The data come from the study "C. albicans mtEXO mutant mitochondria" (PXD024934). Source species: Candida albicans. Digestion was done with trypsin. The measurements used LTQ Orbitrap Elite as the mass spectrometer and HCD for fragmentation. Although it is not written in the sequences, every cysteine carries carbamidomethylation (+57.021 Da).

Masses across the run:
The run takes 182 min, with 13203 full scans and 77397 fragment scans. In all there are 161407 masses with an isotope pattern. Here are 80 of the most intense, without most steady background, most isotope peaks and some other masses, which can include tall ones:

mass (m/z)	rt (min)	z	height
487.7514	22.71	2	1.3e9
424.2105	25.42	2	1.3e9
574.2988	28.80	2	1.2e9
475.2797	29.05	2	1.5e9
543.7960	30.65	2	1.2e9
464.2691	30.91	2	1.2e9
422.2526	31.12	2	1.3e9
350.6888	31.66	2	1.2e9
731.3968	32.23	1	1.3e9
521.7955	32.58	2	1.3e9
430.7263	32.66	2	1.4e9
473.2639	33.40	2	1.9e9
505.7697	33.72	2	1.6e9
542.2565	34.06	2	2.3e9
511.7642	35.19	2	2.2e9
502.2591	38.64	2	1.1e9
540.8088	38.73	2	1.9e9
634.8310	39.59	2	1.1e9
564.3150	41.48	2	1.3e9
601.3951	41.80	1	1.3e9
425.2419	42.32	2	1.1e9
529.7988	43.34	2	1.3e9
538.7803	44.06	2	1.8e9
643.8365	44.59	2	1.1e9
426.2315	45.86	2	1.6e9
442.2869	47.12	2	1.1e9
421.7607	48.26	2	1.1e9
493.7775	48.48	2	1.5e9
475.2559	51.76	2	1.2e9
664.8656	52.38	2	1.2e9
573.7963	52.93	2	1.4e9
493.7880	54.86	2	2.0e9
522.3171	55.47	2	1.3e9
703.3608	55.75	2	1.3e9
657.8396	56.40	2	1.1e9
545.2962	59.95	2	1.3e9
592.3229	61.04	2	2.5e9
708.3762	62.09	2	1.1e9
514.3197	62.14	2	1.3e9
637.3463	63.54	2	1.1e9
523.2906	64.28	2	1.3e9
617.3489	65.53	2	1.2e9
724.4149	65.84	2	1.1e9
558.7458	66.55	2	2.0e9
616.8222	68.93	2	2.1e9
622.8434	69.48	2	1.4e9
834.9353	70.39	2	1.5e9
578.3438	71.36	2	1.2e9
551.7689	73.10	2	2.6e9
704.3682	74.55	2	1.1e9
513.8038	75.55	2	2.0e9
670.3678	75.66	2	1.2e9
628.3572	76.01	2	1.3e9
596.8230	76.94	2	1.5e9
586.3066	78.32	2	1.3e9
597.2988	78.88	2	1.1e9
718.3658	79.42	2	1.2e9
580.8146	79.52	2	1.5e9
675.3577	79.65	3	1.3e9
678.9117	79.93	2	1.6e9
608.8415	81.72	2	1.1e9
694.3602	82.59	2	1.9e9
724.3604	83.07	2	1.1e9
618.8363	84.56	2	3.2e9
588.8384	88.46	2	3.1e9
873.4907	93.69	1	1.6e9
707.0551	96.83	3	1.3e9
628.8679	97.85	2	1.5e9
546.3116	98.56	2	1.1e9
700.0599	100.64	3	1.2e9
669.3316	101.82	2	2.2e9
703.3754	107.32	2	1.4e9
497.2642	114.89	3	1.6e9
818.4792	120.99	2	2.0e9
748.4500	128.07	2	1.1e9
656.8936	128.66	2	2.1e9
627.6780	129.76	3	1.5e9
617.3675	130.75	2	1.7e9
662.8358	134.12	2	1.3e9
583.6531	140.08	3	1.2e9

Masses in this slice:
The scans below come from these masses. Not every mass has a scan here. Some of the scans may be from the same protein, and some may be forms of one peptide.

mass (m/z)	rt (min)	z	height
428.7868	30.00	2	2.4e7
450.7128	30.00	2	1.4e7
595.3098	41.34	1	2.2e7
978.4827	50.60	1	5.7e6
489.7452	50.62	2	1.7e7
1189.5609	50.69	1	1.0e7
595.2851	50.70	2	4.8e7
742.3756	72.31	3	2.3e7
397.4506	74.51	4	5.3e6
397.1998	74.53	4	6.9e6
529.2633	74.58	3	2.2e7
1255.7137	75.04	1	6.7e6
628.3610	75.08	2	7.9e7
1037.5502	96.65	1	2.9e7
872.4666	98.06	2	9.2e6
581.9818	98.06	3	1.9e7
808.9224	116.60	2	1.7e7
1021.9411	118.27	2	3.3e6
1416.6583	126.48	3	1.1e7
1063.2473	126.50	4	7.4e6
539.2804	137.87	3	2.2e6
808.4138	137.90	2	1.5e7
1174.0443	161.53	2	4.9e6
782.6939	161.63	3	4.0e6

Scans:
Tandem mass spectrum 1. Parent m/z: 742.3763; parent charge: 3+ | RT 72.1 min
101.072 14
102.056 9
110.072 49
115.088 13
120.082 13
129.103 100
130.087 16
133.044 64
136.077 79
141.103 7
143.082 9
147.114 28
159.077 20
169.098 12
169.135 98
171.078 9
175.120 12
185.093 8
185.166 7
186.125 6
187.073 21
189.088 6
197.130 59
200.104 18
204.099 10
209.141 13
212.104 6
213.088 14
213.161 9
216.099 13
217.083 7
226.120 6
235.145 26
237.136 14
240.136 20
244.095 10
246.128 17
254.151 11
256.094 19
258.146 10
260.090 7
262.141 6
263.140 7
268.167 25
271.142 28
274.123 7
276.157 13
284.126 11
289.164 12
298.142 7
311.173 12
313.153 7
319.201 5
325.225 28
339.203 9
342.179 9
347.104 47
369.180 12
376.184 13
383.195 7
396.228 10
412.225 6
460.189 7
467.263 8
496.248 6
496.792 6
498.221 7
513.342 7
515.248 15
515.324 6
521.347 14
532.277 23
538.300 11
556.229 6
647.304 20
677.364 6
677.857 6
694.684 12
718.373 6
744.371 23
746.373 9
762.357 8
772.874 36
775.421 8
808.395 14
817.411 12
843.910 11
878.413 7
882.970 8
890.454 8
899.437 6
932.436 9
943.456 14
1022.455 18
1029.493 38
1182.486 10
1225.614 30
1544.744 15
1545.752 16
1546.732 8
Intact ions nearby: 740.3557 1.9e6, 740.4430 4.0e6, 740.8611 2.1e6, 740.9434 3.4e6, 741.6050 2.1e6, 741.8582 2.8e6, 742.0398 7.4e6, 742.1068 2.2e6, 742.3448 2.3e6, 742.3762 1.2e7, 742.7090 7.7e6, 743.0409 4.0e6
Assigned peaks: y1-H2O (129.103), imm(C(cam)) (133.044), b3 (347.104), y10 (1029.493), y12 (1225.614), y1 (147.114), internal GVN (271.142), internal PVK (325.225), y5 (532.277), b2 (187.073), a2 (159.077), y6 (647.304), y1-NH3 (130.087), y10 2+ (515.248), internal PVKPV (521.347), y3 (376.184), internal NPV (311.173), y8 (817.411), internal PDA (284.126), y7 (746.373), y9 (932.436), y15 2+ (775.421), y17 2+ (882.970), internal VPDA (383.195), internal TNP (313.153), internal PDAVD (498.221), b4 (460.189), y13 2+ (677.364), y2 (262.141), internal TNPV (412.225), y14-NH3 2+ (718.373)
Putative peptide: DACITNPVKPVPDAVDGVNDK picked at isotope +1
Reliability: very strong
Source protein: Squalene epoxidase ERG1 (ERG1, Q92206)

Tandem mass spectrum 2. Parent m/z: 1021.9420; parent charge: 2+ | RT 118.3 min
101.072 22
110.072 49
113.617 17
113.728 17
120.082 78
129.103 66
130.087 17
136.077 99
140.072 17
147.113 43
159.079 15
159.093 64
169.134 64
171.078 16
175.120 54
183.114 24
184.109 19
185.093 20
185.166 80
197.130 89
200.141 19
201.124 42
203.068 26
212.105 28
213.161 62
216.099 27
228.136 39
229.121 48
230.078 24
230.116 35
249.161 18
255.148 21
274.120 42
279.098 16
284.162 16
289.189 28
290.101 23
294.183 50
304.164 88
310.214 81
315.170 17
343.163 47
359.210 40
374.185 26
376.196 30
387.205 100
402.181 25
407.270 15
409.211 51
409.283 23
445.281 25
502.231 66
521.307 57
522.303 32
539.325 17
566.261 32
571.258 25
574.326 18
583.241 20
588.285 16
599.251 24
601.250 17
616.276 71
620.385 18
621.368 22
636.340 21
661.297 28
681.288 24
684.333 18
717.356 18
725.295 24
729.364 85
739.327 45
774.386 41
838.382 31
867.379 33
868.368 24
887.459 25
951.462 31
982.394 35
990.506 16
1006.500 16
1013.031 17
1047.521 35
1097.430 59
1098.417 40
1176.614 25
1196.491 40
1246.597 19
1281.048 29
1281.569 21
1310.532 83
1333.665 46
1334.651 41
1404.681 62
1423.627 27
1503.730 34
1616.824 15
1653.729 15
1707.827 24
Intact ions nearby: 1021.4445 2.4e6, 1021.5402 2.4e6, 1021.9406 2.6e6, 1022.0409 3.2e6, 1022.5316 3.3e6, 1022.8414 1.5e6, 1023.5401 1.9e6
Assigned peaks: y2 (304.164), y10 (1310.532), imm(F) (120.082), imm(W) (159.093), y8 (1097.430), y1 (175.120), b2 (229.121), a2 (201.124), y9 (1196.491), y7 (982.394), y6 (867.379), y4 (566.261), y11 (1423.627), y5 (681.288), internal SDS (290.101), b6-H2O (601.250)
Putative peptide: LDSDSTLNVDDWDFDER picked at isotope +1
Reliability: very strong
Source protein: Squalene epoxidase ERG1 (ERG1, Q92206)

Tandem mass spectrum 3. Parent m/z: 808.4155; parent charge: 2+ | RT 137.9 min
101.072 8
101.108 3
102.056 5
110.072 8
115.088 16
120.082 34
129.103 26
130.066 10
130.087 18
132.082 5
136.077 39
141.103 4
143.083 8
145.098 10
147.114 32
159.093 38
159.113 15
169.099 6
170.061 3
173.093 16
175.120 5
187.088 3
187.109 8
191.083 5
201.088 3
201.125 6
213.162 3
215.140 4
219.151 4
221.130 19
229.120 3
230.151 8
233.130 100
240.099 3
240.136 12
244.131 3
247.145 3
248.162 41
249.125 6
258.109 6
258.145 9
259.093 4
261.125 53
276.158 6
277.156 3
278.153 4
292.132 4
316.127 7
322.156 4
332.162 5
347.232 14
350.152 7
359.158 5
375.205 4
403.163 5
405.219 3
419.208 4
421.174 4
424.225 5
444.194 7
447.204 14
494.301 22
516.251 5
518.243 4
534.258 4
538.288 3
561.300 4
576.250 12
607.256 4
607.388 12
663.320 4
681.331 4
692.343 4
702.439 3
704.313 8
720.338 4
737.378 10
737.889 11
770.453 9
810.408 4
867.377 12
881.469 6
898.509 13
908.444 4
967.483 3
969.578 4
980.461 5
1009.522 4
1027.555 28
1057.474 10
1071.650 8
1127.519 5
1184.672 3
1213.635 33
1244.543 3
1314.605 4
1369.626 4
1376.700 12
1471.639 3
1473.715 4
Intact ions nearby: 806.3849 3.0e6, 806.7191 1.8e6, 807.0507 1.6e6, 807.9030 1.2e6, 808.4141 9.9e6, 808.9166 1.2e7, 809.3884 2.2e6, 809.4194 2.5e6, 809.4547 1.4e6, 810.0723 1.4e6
Assigned peaks: internal PY-CO (233.130), internal PY (261.125), y2 (248.162), imm(Y) (136.077), imm(W) (159.093), imm(F) (120.082), y9 (1213.635), y1 (147.114), y8 (1027.555), y1-H2O (129.103), y4 (494.301), y1-NH3 (130.087), a2 (115.088), y3 (347.232), internal PYW (447.204), y7 (898.509), b3 (240.136), internal PYWEQY (867.377), y10 (1376.700), internal PYWE (576.250), y5 (607.388), y11 2+ (737.378), y6 (770.453), imm(Q) (101.072), internal PYWEQ (704.313), y2-H2O (230.151), b2 (143.083), internal YW (350.152), internal WEQ (444.194), internal EQ (258.109), internal AP (169.099), internal VT (201.125), internal YLF (424.225), imm(E) (102.056), internal EQY-H2O (403.163), internal APY (332.162), internal APYW (518.243), internal EQYL (534.258), internal EQY (421.174), internal YW-CO (322.156), internal YWEQ (607.256), internal AP-CO (141.103), internal FV-CO (219.151), internal QY (292.132), internal YL (277.156), internal FV (247.145), internal QYL (405.219), internal EQ-H2O (240.099), imm(K) (101.108)
Putative peptide: AAPYWEQYLFVTK
Reliability: very strong
Source protein: ABC transporter CDR4 (CDR4, O74676)

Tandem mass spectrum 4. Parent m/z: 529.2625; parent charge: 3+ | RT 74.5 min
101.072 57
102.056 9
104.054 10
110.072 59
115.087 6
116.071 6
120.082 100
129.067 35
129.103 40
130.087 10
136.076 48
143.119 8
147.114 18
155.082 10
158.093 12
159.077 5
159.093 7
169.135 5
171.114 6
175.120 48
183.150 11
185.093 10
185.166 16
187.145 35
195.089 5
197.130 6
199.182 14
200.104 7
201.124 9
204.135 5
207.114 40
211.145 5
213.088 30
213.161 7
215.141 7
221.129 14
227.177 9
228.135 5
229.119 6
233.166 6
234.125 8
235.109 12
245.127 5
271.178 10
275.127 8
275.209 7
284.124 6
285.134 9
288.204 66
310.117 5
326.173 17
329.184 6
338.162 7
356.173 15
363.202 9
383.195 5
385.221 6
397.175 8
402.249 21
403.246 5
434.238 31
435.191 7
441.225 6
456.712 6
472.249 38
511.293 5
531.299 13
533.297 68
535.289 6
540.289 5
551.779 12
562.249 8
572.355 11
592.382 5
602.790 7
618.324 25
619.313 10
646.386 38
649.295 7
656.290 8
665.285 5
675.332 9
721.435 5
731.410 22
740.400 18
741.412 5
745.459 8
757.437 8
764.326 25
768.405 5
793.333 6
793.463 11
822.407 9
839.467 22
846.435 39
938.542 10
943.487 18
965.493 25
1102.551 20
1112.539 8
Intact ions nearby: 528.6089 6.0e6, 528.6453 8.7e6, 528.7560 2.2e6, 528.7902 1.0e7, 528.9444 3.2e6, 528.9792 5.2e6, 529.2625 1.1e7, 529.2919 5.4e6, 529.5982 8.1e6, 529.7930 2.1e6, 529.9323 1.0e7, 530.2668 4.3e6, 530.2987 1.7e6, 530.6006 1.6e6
Assigned peaks: imm(F) (120.082), y2 (288.204), imm(H) (110.072), a2 (101.072), y1 (175.120), b2 (129.067), y8 (965.493), y3 (402.249), y9 (1102.551), internal AFH (356.173), y9 2+ (551.779), y1-NH3 (158.093), imm(M) (104.054), y2-NH3 (271.178), b8 2+ (397.175), b3 (200.104), y3-NH3 (385.221), internal HGD (310.117)
Putative peptide: GAAFHHGDFLMNLR
Reliability: very strong
Source protein: Squalene epoxidase ERG1 (ERG1, Q92206)
Probably mixed in: ASGLKPDAVVLVATSR [z=3] - b2 (159.077), b4 (329.184), y3 (363.202), y4 (434.238), b8 (740.400), y7 (745.459), b9 (839.467), b10 (938.542)

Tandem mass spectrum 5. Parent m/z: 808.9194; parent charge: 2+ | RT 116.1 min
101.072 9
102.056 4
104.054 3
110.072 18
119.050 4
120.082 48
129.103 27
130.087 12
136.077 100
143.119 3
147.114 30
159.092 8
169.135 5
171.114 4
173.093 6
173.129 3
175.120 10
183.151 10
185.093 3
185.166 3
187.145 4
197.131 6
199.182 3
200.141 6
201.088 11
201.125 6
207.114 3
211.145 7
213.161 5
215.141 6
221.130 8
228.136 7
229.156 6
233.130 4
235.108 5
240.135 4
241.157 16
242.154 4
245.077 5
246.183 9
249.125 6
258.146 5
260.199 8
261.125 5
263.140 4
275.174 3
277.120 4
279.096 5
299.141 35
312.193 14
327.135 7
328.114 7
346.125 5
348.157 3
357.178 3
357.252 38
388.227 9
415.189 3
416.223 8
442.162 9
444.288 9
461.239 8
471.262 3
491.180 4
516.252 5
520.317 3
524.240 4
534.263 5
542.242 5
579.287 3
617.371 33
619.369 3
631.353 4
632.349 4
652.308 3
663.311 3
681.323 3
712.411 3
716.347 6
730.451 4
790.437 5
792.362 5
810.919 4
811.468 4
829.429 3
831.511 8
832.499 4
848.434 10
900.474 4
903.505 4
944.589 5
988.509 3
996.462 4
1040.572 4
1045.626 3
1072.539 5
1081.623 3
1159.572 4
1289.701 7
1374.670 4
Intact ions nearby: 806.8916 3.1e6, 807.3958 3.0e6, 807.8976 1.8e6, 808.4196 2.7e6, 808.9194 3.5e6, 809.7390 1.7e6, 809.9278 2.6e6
Assigned peaks: imm(Y) (136.077), y3 (357.252), a2 (299.141), y5 (617.371), y1 (147.114), y1-H2O (129.103), internal TIP (312.193), y1-NH3 (130.087), b3 (442.162), y7 (831.511), y2 (260.199), b2 (327.135), y11 (1289.701), internal DET-H2O (328.114), internal DET (346.125), y8 (944.589), imm(E) (102.056), y6 (730.451), internal IPYP (471.262), y9 (1045.626), y4 (520.317)
Putative peptide: YYDETITIPYPLK picked at isotope +1
Reliability: very strong
Source protein: Squalene epoxidase ERG1 (ERG1, Q92206)

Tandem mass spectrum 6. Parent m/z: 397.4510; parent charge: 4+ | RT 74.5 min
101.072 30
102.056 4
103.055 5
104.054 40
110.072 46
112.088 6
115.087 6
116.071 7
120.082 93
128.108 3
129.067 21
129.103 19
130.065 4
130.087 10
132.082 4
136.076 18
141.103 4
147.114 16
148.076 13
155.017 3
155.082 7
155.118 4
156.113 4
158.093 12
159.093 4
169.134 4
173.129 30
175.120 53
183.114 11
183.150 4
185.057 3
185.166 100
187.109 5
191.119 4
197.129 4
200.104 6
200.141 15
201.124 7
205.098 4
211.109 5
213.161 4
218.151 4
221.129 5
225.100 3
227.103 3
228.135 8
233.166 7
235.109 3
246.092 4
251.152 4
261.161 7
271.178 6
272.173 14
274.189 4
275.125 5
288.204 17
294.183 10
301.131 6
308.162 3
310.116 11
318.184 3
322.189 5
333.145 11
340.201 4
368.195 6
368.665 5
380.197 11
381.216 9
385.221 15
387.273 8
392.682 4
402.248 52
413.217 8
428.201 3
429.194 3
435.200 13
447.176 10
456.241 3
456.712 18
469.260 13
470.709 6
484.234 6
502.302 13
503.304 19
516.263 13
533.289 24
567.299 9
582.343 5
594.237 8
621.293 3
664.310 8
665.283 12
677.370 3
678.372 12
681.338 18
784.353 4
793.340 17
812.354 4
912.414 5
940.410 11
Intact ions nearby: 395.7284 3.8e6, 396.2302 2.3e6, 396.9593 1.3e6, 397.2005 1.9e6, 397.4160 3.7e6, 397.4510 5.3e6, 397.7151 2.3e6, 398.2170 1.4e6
Assigned peaks: imm(F) (120.082), y1 (175.120), y3 (402.248), imm(H) (110.072), imm(M) (104.054), a2 (101.072), y4 (533.289), b2 (129.067), b8 (793.340), y2 (288.204), y3-NH3 (385.221), internal NL-CO (200.141), y4-NH3 (516.263), y1-NH3 (158.093), b9 (940.410), internal HGD (310.116), internal HHGD (447.176), internal NL (228.135), internal FL (261.161), internal FL-CO (233.166), b9 2+ (470.709), y2-NH3 (271.178), b5 (484.234), imm(R-NH3) (112.088), b3 (200.104), internal HH (275.125), a9 (912.414), internal MN (246.092), b6 (621.293), a5 (456.241)
Putative peptide: GAAFHHGDFLMNLR picked at isotope +1
Reliability: very strong
Source protein: Squalene epoxidase ERG1 (ERG1, Q92206)

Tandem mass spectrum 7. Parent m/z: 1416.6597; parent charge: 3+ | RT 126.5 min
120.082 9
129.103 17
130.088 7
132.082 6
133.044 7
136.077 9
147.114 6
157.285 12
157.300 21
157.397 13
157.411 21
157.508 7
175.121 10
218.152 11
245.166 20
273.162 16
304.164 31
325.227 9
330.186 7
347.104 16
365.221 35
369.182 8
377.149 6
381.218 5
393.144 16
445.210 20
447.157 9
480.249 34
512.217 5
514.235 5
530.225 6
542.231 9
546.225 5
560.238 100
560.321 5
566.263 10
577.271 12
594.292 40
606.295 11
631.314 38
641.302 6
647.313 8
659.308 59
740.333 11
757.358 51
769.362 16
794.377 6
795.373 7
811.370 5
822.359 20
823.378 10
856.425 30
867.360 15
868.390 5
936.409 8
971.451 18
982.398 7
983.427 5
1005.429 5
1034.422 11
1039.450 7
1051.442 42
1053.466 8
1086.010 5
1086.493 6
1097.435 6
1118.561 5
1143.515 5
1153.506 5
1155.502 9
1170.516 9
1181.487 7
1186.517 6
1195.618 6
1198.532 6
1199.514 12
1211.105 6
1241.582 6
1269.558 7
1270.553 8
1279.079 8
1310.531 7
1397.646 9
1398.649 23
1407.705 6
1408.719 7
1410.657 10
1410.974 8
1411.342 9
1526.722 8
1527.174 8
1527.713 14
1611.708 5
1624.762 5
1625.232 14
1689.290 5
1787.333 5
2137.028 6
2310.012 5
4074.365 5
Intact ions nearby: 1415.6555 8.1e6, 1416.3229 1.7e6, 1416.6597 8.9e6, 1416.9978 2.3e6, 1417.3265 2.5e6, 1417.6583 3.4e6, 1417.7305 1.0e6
Assigned peaks: y2 (304.164), b3 (347.104), y6 (867.360), y29 2+ (1625.232), parent-H2O 3+ (1410.657), y1 (175.121), y4 (566.263), imm(F) (120.082), parent-NH3 3+ (1410.974), b29 2+ (1526.722), y27 2+ (1527.174), y10 (1310.531), b13 M+1 (1408.719), imm(C(cam)) (133.044), y22-H2O 2+ (1269.558), y7 (982.398), b13 (1407.705), y8 (1097.435), b11 (1195.618), y13 (1611.708), b31-H2O 2+ (1624.762), y30 2+ (1689.290), y32 2+ (1787.333)
Putative peptide: DACITNPVKPVPDAVDGVN(deam)DKLDSDSTLNVDDWDFDER
Reliability: moderate
Source protein: Squalene epoxidase ERG1 (ERG1, Q92206), if the peptide is right

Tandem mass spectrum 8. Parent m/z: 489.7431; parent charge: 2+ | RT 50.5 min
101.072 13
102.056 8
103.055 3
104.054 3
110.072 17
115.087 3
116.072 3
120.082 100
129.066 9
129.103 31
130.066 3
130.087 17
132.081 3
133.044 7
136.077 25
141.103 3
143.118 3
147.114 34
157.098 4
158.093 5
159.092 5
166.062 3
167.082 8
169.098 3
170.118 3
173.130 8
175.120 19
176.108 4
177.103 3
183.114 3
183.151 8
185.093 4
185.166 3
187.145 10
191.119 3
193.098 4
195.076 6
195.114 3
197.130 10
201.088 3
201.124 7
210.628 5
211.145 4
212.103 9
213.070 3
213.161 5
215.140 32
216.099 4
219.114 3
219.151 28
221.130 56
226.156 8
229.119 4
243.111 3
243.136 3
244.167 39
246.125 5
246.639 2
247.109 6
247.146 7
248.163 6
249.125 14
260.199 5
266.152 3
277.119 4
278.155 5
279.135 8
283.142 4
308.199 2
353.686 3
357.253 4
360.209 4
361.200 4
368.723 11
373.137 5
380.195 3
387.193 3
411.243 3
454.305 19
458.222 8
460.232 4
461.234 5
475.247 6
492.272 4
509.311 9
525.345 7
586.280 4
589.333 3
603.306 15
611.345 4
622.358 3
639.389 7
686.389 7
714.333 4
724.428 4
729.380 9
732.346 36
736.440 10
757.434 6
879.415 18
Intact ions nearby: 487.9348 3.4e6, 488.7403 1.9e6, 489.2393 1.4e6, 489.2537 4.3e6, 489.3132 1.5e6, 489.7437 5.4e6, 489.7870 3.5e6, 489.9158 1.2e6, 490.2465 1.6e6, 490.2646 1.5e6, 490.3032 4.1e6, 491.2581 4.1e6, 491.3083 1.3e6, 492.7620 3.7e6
Assigned peaks: imm(F) (120.082), y5 (732.346), a2 (219.151), y1 (175.120), y6 (879.415), y4 (603.306), imm(Q) (101.072), imm(E) (102.056), y3-NH3 (458.222), b2 (247.146), y3 (475.247), y1-NH3 (158.093), imm(W) (159.092), y2 (361.200), y4-NH3 (586.280), y5-H2O (714.333)
Putative peptide: VFEQNWR
Reliability: strong
Source protein: ABC transporter CDR4 (CDR4, O74676)

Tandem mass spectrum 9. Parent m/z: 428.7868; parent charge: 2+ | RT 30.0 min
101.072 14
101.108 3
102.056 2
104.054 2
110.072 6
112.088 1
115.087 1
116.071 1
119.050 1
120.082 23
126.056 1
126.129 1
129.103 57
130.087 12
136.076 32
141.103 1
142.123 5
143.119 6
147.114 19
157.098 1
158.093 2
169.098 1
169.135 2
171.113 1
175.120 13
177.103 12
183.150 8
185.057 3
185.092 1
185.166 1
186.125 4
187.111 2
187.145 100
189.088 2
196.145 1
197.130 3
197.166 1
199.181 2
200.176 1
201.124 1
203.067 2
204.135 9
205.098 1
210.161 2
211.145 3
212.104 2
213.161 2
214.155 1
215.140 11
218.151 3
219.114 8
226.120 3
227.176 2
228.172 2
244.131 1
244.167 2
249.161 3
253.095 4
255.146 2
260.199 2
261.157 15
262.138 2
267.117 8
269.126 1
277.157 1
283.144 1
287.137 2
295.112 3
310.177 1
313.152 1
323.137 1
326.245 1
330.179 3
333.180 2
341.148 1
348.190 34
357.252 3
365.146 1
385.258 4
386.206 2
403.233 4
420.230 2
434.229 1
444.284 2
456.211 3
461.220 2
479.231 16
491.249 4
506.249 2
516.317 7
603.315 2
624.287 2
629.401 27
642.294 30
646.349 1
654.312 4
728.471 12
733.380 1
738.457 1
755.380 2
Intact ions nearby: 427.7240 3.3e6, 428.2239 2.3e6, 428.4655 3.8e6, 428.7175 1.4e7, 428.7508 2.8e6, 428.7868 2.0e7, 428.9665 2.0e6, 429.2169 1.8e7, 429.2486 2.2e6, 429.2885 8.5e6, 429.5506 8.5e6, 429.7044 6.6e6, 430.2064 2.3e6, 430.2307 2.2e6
Assigned peaks: y5 (629.401), y1 (175.120), y6 (728.471), y4 (516.317), y3 (403.233), a1 (101.108), b2-NH3 (211.145), y3-NH3 (386.206), imm(E) (102.056), b2 (228.172), b2-H2O (210.161), y1-NH3 (158.093), y2-NH3 (287.137), a2 (200.176), imm(R-NH3) (112.088)
Putative peptide: KVLIVER
Reliability: strong
Source protein: Squalene epoxidase ERG1 (ERG1, Q92206)
Probably mixed in: TLYMSGGK [z=2] - y1 (147.114), y2 (204.135), b2 (215.140), y3 (261.157), y4 (348.190), y5 (479.231), y6 (642.294), y7 (755.380)

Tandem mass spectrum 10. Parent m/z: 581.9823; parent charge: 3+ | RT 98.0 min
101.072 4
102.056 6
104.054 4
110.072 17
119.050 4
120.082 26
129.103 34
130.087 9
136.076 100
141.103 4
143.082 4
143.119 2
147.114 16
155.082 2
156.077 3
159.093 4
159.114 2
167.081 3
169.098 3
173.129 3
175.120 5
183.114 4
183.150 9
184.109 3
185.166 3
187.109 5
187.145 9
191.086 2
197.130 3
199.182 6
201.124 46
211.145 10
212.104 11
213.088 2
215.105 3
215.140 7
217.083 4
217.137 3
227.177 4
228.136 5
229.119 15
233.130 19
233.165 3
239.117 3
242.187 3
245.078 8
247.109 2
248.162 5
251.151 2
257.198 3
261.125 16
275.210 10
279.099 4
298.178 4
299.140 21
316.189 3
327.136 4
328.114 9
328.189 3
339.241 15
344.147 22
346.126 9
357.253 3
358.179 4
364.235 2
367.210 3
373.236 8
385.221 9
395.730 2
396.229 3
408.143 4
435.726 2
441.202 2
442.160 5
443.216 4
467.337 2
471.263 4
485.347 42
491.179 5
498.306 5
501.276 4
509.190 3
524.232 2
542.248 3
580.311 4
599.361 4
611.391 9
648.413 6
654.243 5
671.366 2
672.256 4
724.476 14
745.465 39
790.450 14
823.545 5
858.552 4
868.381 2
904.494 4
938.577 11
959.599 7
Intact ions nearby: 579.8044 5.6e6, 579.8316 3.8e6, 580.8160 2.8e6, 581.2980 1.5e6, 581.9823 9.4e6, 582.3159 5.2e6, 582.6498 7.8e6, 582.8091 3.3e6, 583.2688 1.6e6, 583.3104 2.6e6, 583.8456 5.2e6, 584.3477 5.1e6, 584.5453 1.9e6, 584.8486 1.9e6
Assigned peaks: imm(Y) (136.076), y4 (485.347), y6 (745.465), y1-H2O (129.103), a2 (299.140), y1 (147.114), internal PLK (339.241), y2 (275.210), y1-NH3 (130.087), internal DET (346.126), internal DET-H2O (328.114), y6 2+ (373.236), y8 (959.599), imm(E) (102.056), y5 (648.413), b5-H2O (654.243), b3 (442.160), b2 (327.136), b5 (672.256), y7 (858.552), internal TIT-H2O (298.178), internal IPYP (471.263), internal PYP (358.179), internal YDE (408.143), internal PYPLK (599.361), internal YDET (509.190), y2-H2O (257.198), internal TIT (316.189), b7-H2O (868.381), y4-H2O (467.337)
Putative peptide: YYDETITIPYPLKK
Reliability: very strong
Source protein: Squalene epoxidase ERG1 (ERG1, Q92206)

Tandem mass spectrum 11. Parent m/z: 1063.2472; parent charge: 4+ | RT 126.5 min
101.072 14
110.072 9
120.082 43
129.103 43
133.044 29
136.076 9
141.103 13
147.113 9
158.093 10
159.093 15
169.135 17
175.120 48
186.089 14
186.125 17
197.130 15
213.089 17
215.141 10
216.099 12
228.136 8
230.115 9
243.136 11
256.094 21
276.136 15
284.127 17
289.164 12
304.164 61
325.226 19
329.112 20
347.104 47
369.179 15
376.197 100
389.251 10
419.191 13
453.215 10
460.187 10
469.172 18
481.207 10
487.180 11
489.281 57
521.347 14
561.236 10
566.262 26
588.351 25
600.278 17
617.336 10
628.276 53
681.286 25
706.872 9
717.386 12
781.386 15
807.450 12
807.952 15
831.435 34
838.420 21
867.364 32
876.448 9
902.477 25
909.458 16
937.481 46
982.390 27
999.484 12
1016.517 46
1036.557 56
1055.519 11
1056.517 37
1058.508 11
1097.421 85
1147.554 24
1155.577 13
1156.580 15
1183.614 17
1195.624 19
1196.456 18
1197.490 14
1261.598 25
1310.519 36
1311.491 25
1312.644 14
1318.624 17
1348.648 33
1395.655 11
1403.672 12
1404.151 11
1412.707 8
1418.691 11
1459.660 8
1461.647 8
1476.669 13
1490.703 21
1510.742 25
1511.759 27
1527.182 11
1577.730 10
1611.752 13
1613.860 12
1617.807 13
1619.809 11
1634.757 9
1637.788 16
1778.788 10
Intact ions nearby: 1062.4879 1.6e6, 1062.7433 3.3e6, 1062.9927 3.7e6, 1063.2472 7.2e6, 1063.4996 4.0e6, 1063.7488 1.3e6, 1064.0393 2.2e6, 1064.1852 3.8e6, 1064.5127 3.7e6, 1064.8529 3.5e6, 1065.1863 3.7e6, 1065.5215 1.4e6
Assigned peaks: y8 (1097.421), y2 (304.164), y1 (175.120), b3 (347.104), imm(F) (120.082), y10 (1310.519), y6 (867.364), imm(C(cam)) (133.044), y7 (982.390), y4 (566.262), y5 (681.286), b11 (1195.624), internal PVK (325.226), b25 2+ (1318.624), internal PDA (284.127), imm(W) (159.093), internal PVKPV (521.347), y3 (419.191), b27-H2O 2+ (1403.672), b9 (999.484), b27-NH3 2+ (1404.151), b5 (561.236), b4 (460.187), y1-NH3 (158.093)
Putative peptide: DACITNPVKPVPDAVDGVNDKLDSDSTLNVDDWDFDER picked at isotope +3
Reliability: moderate
Competing matches: DACITNPVKPVPDAVDGVN(deam)DKLDSDSTLNVDDWDFDER picked at isotope +2, very weak
Source protein: Squalene epoxidase ERG1 (ERG1, Q92206)

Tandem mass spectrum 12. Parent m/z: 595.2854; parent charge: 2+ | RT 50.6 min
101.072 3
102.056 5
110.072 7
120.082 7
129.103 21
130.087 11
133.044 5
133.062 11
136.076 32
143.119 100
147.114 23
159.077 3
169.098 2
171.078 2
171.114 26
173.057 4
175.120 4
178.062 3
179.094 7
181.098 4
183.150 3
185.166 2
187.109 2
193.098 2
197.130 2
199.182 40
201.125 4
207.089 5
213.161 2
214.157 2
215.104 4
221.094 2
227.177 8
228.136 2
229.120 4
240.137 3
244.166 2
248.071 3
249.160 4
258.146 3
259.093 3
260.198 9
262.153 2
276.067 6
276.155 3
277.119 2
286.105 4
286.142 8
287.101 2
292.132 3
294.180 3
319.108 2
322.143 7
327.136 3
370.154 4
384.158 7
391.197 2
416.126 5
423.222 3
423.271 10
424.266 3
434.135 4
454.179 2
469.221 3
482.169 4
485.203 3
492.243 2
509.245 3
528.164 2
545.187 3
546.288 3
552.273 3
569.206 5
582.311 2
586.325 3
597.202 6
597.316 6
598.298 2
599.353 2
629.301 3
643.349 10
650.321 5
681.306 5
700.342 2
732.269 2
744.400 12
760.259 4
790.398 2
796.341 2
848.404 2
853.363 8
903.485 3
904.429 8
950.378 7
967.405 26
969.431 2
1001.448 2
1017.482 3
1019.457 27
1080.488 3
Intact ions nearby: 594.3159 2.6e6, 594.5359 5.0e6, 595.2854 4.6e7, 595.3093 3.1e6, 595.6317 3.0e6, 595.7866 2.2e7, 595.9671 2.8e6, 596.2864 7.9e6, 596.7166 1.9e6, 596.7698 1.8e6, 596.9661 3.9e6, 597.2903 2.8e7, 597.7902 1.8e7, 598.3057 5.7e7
Assigned peaks: a2 (143.119), imm(Y) (136.076), y8 (1019.457), b2 (171.114), y1 (147.114), y1-H2O (129.103), y6 (744.400), y1-NH3 (130.087), y5 (643.349), y2 (260.198), y7 (904.429), b3 (286.142), internal TGY (322.143), internal GYY (384.158), internal DC (276.067), imm(C(cam)) (133.044), internal DCTG (434.135), internal VD (215.104), internal TGYY (485.203), y4 (586.325), internal DC-CO (248.071), a3 (258.146), internal YY (327.136), internal TG (159.077), y8-H2O (1001.448), internal CTG (319.108), internal VD-CO (187.109), internal GY (221.094), internal GY-CO (193.098)
Putative peptide: AVDCTGYYIK
Reliability: very strong
Source protein: Squalene epoxidase ERG1 (ERG1, Q92206)

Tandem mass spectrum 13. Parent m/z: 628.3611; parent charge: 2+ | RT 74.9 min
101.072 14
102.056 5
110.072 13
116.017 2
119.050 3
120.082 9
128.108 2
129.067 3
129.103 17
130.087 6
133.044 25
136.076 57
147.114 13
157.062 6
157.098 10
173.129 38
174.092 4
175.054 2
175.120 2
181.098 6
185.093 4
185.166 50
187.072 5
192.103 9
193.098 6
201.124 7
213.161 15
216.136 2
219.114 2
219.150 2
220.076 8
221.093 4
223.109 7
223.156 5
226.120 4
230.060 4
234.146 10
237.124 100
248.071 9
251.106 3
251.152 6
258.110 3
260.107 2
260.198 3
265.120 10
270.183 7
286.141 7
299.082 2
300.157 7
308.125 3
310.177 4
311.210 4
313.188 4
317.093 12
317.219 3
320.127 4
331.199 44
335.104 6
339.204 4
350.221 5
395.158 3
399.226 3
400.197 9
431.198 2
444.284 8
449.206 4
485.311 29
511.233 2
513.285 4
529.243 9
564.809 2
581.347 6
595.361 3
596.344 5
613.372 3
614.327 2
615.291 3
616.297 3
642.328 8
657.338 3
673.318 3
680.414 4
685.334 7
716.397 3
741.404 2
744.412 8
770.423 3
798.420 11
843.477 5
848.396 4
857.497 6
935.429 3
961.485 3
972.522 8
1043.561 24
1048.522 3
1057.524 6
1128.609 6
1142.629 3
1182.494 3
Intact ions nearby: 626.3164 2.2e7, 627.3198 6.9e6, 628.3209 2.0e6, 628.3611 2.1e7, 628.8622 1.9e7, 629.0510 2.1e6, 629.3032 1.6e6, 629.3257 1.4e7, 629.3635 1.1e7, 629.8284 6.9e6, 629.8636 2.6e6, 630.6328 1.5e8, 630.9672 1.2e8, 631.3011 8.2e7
Assigned peaks: a2 (185.166), y5 (485.311), y10 (1043.561), y1-H2O (129.103), b2 (213.161), imm(Q) (101.072), y1 (147.114), y7 (744.412), internal VGE (286.141), internal GEL (300.157), b3 (270.183), y8 (857.497), y1-NH3 (130.087), y6-NH3 (596.344), imm(E) (102.056), internal PAG (226.120), internal PAGI (339.204), b4 (399.226), y3 (317.219), y11 (1142.629), y6 (613.372), y2 (260.198), internal GELM (431.198)
Putative peptide: IVGELMQPAGIK
Reliability: very strong
Source protein: Squalene epoxidase ERG1 (ERG1, Q92206)

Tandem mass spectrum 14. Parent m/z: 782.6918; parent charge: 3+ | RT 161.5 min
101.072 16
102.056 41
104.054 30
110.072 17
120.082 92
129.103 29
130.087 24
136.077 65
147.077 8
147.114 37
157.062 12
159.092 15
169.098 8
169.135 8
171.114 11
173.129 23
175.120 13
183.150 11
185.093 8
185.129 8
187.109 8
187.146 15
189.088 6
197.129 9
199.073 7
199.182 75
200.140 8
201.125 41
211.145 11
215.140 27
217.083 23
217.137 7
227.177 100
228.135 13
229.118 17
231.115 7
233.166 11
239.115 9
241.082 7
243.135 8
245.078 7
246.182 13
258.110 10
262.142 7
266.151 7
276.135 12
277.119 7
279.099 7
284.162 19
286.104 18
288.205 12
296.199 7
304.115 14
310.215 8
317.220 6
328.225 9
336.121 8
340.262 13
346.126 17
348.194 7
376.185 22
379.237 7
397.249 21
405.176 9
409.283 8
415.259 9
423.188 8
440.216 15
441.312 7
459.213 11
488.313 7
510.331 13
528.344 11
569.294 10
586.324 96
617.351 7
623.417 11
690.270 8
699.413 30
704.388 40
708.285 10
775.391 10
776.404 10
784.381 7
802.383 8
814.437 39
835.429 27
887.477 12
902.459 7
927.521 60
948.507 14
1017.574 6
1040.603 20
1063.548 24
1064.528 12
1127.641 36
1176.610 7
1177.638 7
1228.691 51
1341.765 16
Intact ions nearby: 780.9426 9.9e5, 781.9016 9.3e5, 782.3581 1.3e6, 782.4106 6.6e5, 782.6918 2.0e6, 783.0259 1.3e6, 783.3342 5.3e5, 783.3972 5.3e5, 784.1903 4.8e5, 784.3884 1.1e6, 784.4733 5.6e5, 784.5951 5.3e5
Assigned peaks: imm(F) (120.082), imm(E) (102.056), y6 (704.388), y1 (147.114), imm(M) (104.054), y1-H2O (129.103), y7 (835.429), y9 (1063.548), y1-NH3 (130.087), b3-H2O (286.104), internal SEE (346.126), imm(Q) (101.072), b3 (304.115), y8 (948.507), y2 (246.182), b2-H2O (157.062), internal SEEL (459.213), b6 (708.285), internal EFQ (405.176), a2 (147.077), b6-H2O (690.270), y10 (1176.610), y4 (488.313), y5 (617.351)
Putative peptide: SSEFQEMNSELDLMSEELVK picked at isotope +1
Reliability: strong
Competing matches: SSEFQEMN(deam)SELDLMSEELVK, very weak
Source protein: ABC transporter CDR4 (CDR4, O74676)

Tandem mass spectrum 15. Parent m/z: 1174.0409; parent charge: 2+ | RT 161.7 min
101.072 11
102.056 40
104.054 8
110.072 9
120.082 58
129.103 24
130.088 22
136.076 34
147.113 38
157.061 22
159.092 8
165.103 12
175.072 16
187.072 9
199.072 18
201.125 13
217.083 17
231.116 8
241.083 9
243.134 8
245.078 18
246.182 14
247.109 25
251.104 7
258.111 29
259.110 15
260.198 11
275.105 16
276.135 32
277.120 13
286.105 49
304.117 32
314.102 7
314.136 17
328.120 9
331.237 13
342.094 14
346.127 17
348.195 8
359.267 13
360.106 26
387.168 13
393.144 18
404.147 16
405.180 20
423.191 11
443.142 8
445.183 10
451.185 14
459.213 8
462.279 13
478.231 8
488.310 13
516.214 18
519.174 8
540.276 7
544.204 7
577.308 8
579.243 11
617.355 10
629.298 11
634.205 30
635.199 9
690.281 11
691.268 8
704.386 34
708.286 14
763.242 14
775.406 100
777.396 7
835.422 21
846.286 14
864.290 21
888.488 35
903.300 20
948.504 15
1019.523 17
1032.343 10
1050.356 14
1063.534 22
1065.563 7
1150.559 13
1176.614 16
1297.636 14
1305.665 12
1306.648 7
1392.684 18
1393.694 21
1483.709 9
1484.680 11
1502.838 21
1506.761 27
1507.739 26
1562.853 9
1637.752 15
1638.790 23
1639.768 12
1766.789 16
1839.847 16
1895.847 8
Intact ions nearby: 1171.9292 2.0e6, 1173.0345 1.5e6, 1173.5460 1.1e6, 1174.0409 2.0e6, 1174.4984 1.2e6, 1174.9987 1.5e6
Assigned peaks: imm(F) (120.082), b3-H2O (286.105), imm(E) (102.056), y1 (147.113), y6 (704.386), b3 (304.117), y13 (1506.761), y1-H2O (129.103), y1-NH3 (130.088), y9 (1063.534), b2-H2O (157.061), y12 M+1 (1393.694), y7 (835.422), internal EFQ (405.180), y12 (1392.684), internal SEE (346.127), y15 (1766.789), b2 (175.072), y10 (1176.614), y14 (1637.752), y8 (948.504), y2 (246.182), b4 (451.185), b6 (708.286), internal EFQ-H2O (387.168), y4 (488.310), y3 (359.267), y11 (1305.665), b5 (579.243), imm(Q) (101.072), b6-H2O (690.281), a4 (423.191), y5 (617.355), internal SEEL (459.213), imm(M) (104.054), b6-NH3 (691.268)
Putative peptide: SSEFQEMNSELDLMSEELVK picked at isotope +2
Reliability: strong
Competing matches: SSEFQEMN(deam)SELDLMSEELVK picked at isotope +1, very weak
Source protein: ABC transporter CDR4 (CDR4, O74676)

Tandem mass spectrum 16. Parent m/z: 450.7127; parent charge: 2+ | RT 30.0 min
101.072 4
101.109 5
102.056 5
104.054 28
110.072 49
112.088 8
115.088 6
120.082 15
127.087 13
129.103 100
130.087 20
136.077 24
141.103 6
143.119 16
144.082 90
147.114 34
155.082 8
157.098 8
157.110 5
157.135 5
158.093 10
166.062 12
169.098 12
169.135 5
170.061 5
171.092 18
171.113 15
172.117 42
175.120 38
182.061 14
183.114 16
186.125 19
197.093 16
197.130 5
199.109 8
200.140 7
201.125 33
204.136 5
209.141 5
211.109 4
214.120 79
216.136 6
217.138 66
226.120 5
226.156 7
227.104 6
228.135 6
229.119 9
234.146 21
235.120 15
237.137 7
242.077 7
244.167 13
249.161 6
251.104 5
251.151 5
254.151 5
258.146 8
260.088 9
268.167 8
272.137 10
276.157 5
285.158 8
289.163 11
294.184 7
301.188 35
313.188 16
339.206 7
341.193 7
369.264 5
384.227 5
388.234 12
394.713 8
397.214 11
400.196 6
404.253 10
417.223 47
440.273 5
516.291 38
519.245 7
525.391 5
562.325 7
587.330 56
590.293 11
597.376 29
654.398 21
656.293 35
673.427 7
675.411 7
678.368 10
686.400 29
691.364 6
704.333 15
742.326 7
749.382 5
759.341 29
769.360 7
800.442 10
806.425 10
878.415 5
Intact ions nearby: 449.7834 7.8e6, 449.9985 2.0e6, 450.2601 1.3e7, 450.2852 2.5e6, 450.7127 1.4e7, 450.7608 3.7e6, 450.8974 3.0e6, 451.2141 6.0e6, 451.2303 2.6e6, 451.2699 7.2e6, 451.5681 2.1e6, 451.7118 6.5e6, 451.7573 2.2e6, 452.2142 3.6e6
Assigned peaks: y1-H2O (129.103), a2 (217.138), y6 (656.293), y1 (147.114), imm(M) (104.054), imm(Y) (136.077), y2 (234.146), y1-NH3 (130.087), y3 (397.214), y2-H2O (216.136), imm(K) (101.109)
Putative peptide: MIGSDYSK
Reliability: moderate
Source protein: ABC transporter CDR4 (CDR4, O74676), if the peptide is right
Probably mixed in: VNVAVGAGGR [z=2] - y1 (175.120), b2 (214.120), y3 (289.163), b3 (313.188), b4 (384.227), y5 (417.223), y6 (516.291), y7 (587.330), y8 (686.400), y9 (800.442)

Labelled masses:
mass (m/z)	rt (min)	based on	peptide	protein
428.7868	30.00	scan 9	KVLIVER	ERG1
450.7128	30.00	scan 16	MIGSDYSK (uncertain)	CDR4, if the peptide is right
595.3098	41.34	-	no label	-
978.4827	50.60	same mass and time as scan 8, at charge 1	VFEQNWR	CDR4
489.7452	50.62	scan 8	VFEQNWR	CDR4
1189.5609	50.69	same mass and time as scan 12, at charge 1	AVDCTGYYIK	ERG1
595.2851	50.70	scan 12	AVDCTGYYIK	ERG1
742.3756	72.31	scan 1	DACITNPVKPVPDAVDGVNDK picked at isotope +1	ERG1
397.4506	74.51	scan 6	GAAFHHGDFLMNLR picked at isotope +1	ERG1
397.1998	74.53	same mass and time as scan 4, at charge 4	GAAFHHGDFLMNLR	ERG1
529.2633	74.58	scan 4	GAAFHHGDFLMNLR	ERG1
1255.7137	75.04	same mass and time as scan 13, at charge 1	IVGELMQPAGIK	ERG1
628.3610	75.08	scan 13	IVGELMQPAGIK	ERG1
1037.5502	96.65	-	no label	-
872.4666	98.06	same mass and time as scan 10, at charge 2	YYDETITIPYPLKK	ERG1
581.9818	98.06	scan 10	YYDETITIPYPLKK	ERG1
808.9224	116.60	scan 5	YYDETITIPYPLK picked at isotope +1	ERG1
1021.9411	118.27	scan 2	LDSDSTLNVDDWDFDER picked at isotope +1	ERG1
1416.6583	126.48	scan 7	DACITNPVKPVPDAVDGVN(deam)DKLDSDSTLNVDDWDFDER (uncertain)	ERG1, if the peptide is right
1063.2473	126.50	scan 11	DACITNPVKPVPDAVDGVNDKLDSDSTLNVDDWDFDER picked at isotope +3 (uncertain)	ERG1
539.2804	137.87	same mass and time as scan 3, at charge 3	AAPYWEQYLFVTK	CDR4
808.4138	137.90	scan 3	AAPYWEQYLFVTK	CDR4
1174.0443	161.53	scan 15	SSEFQEMNSELDLMSEELVK picked at isotope +2	CDR4
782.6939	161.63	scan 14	SSEFQEMNSELDLMSEELVK picked at isotope +1	CDR4

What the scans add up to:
- Scans 1, 2, 4, 5, 6, 9, 10, 11, 12 and 13: 9 peptides of Squalene epoxidase ERG1 (ERG1, Q92206). These scans cover residues 30-36, 44-55, 71-132 and 135-148 of its 496 residues. Scan 7 may belong here too.
- Scans 3, 8, 14 and 15: 3 peptides of ABC transporter CDR4 (CDR4, O74676). These scans cover residues 1126-1145, 1159-1171 and 1173-1179 of its 1490 residues. Scan 16 may belong here too.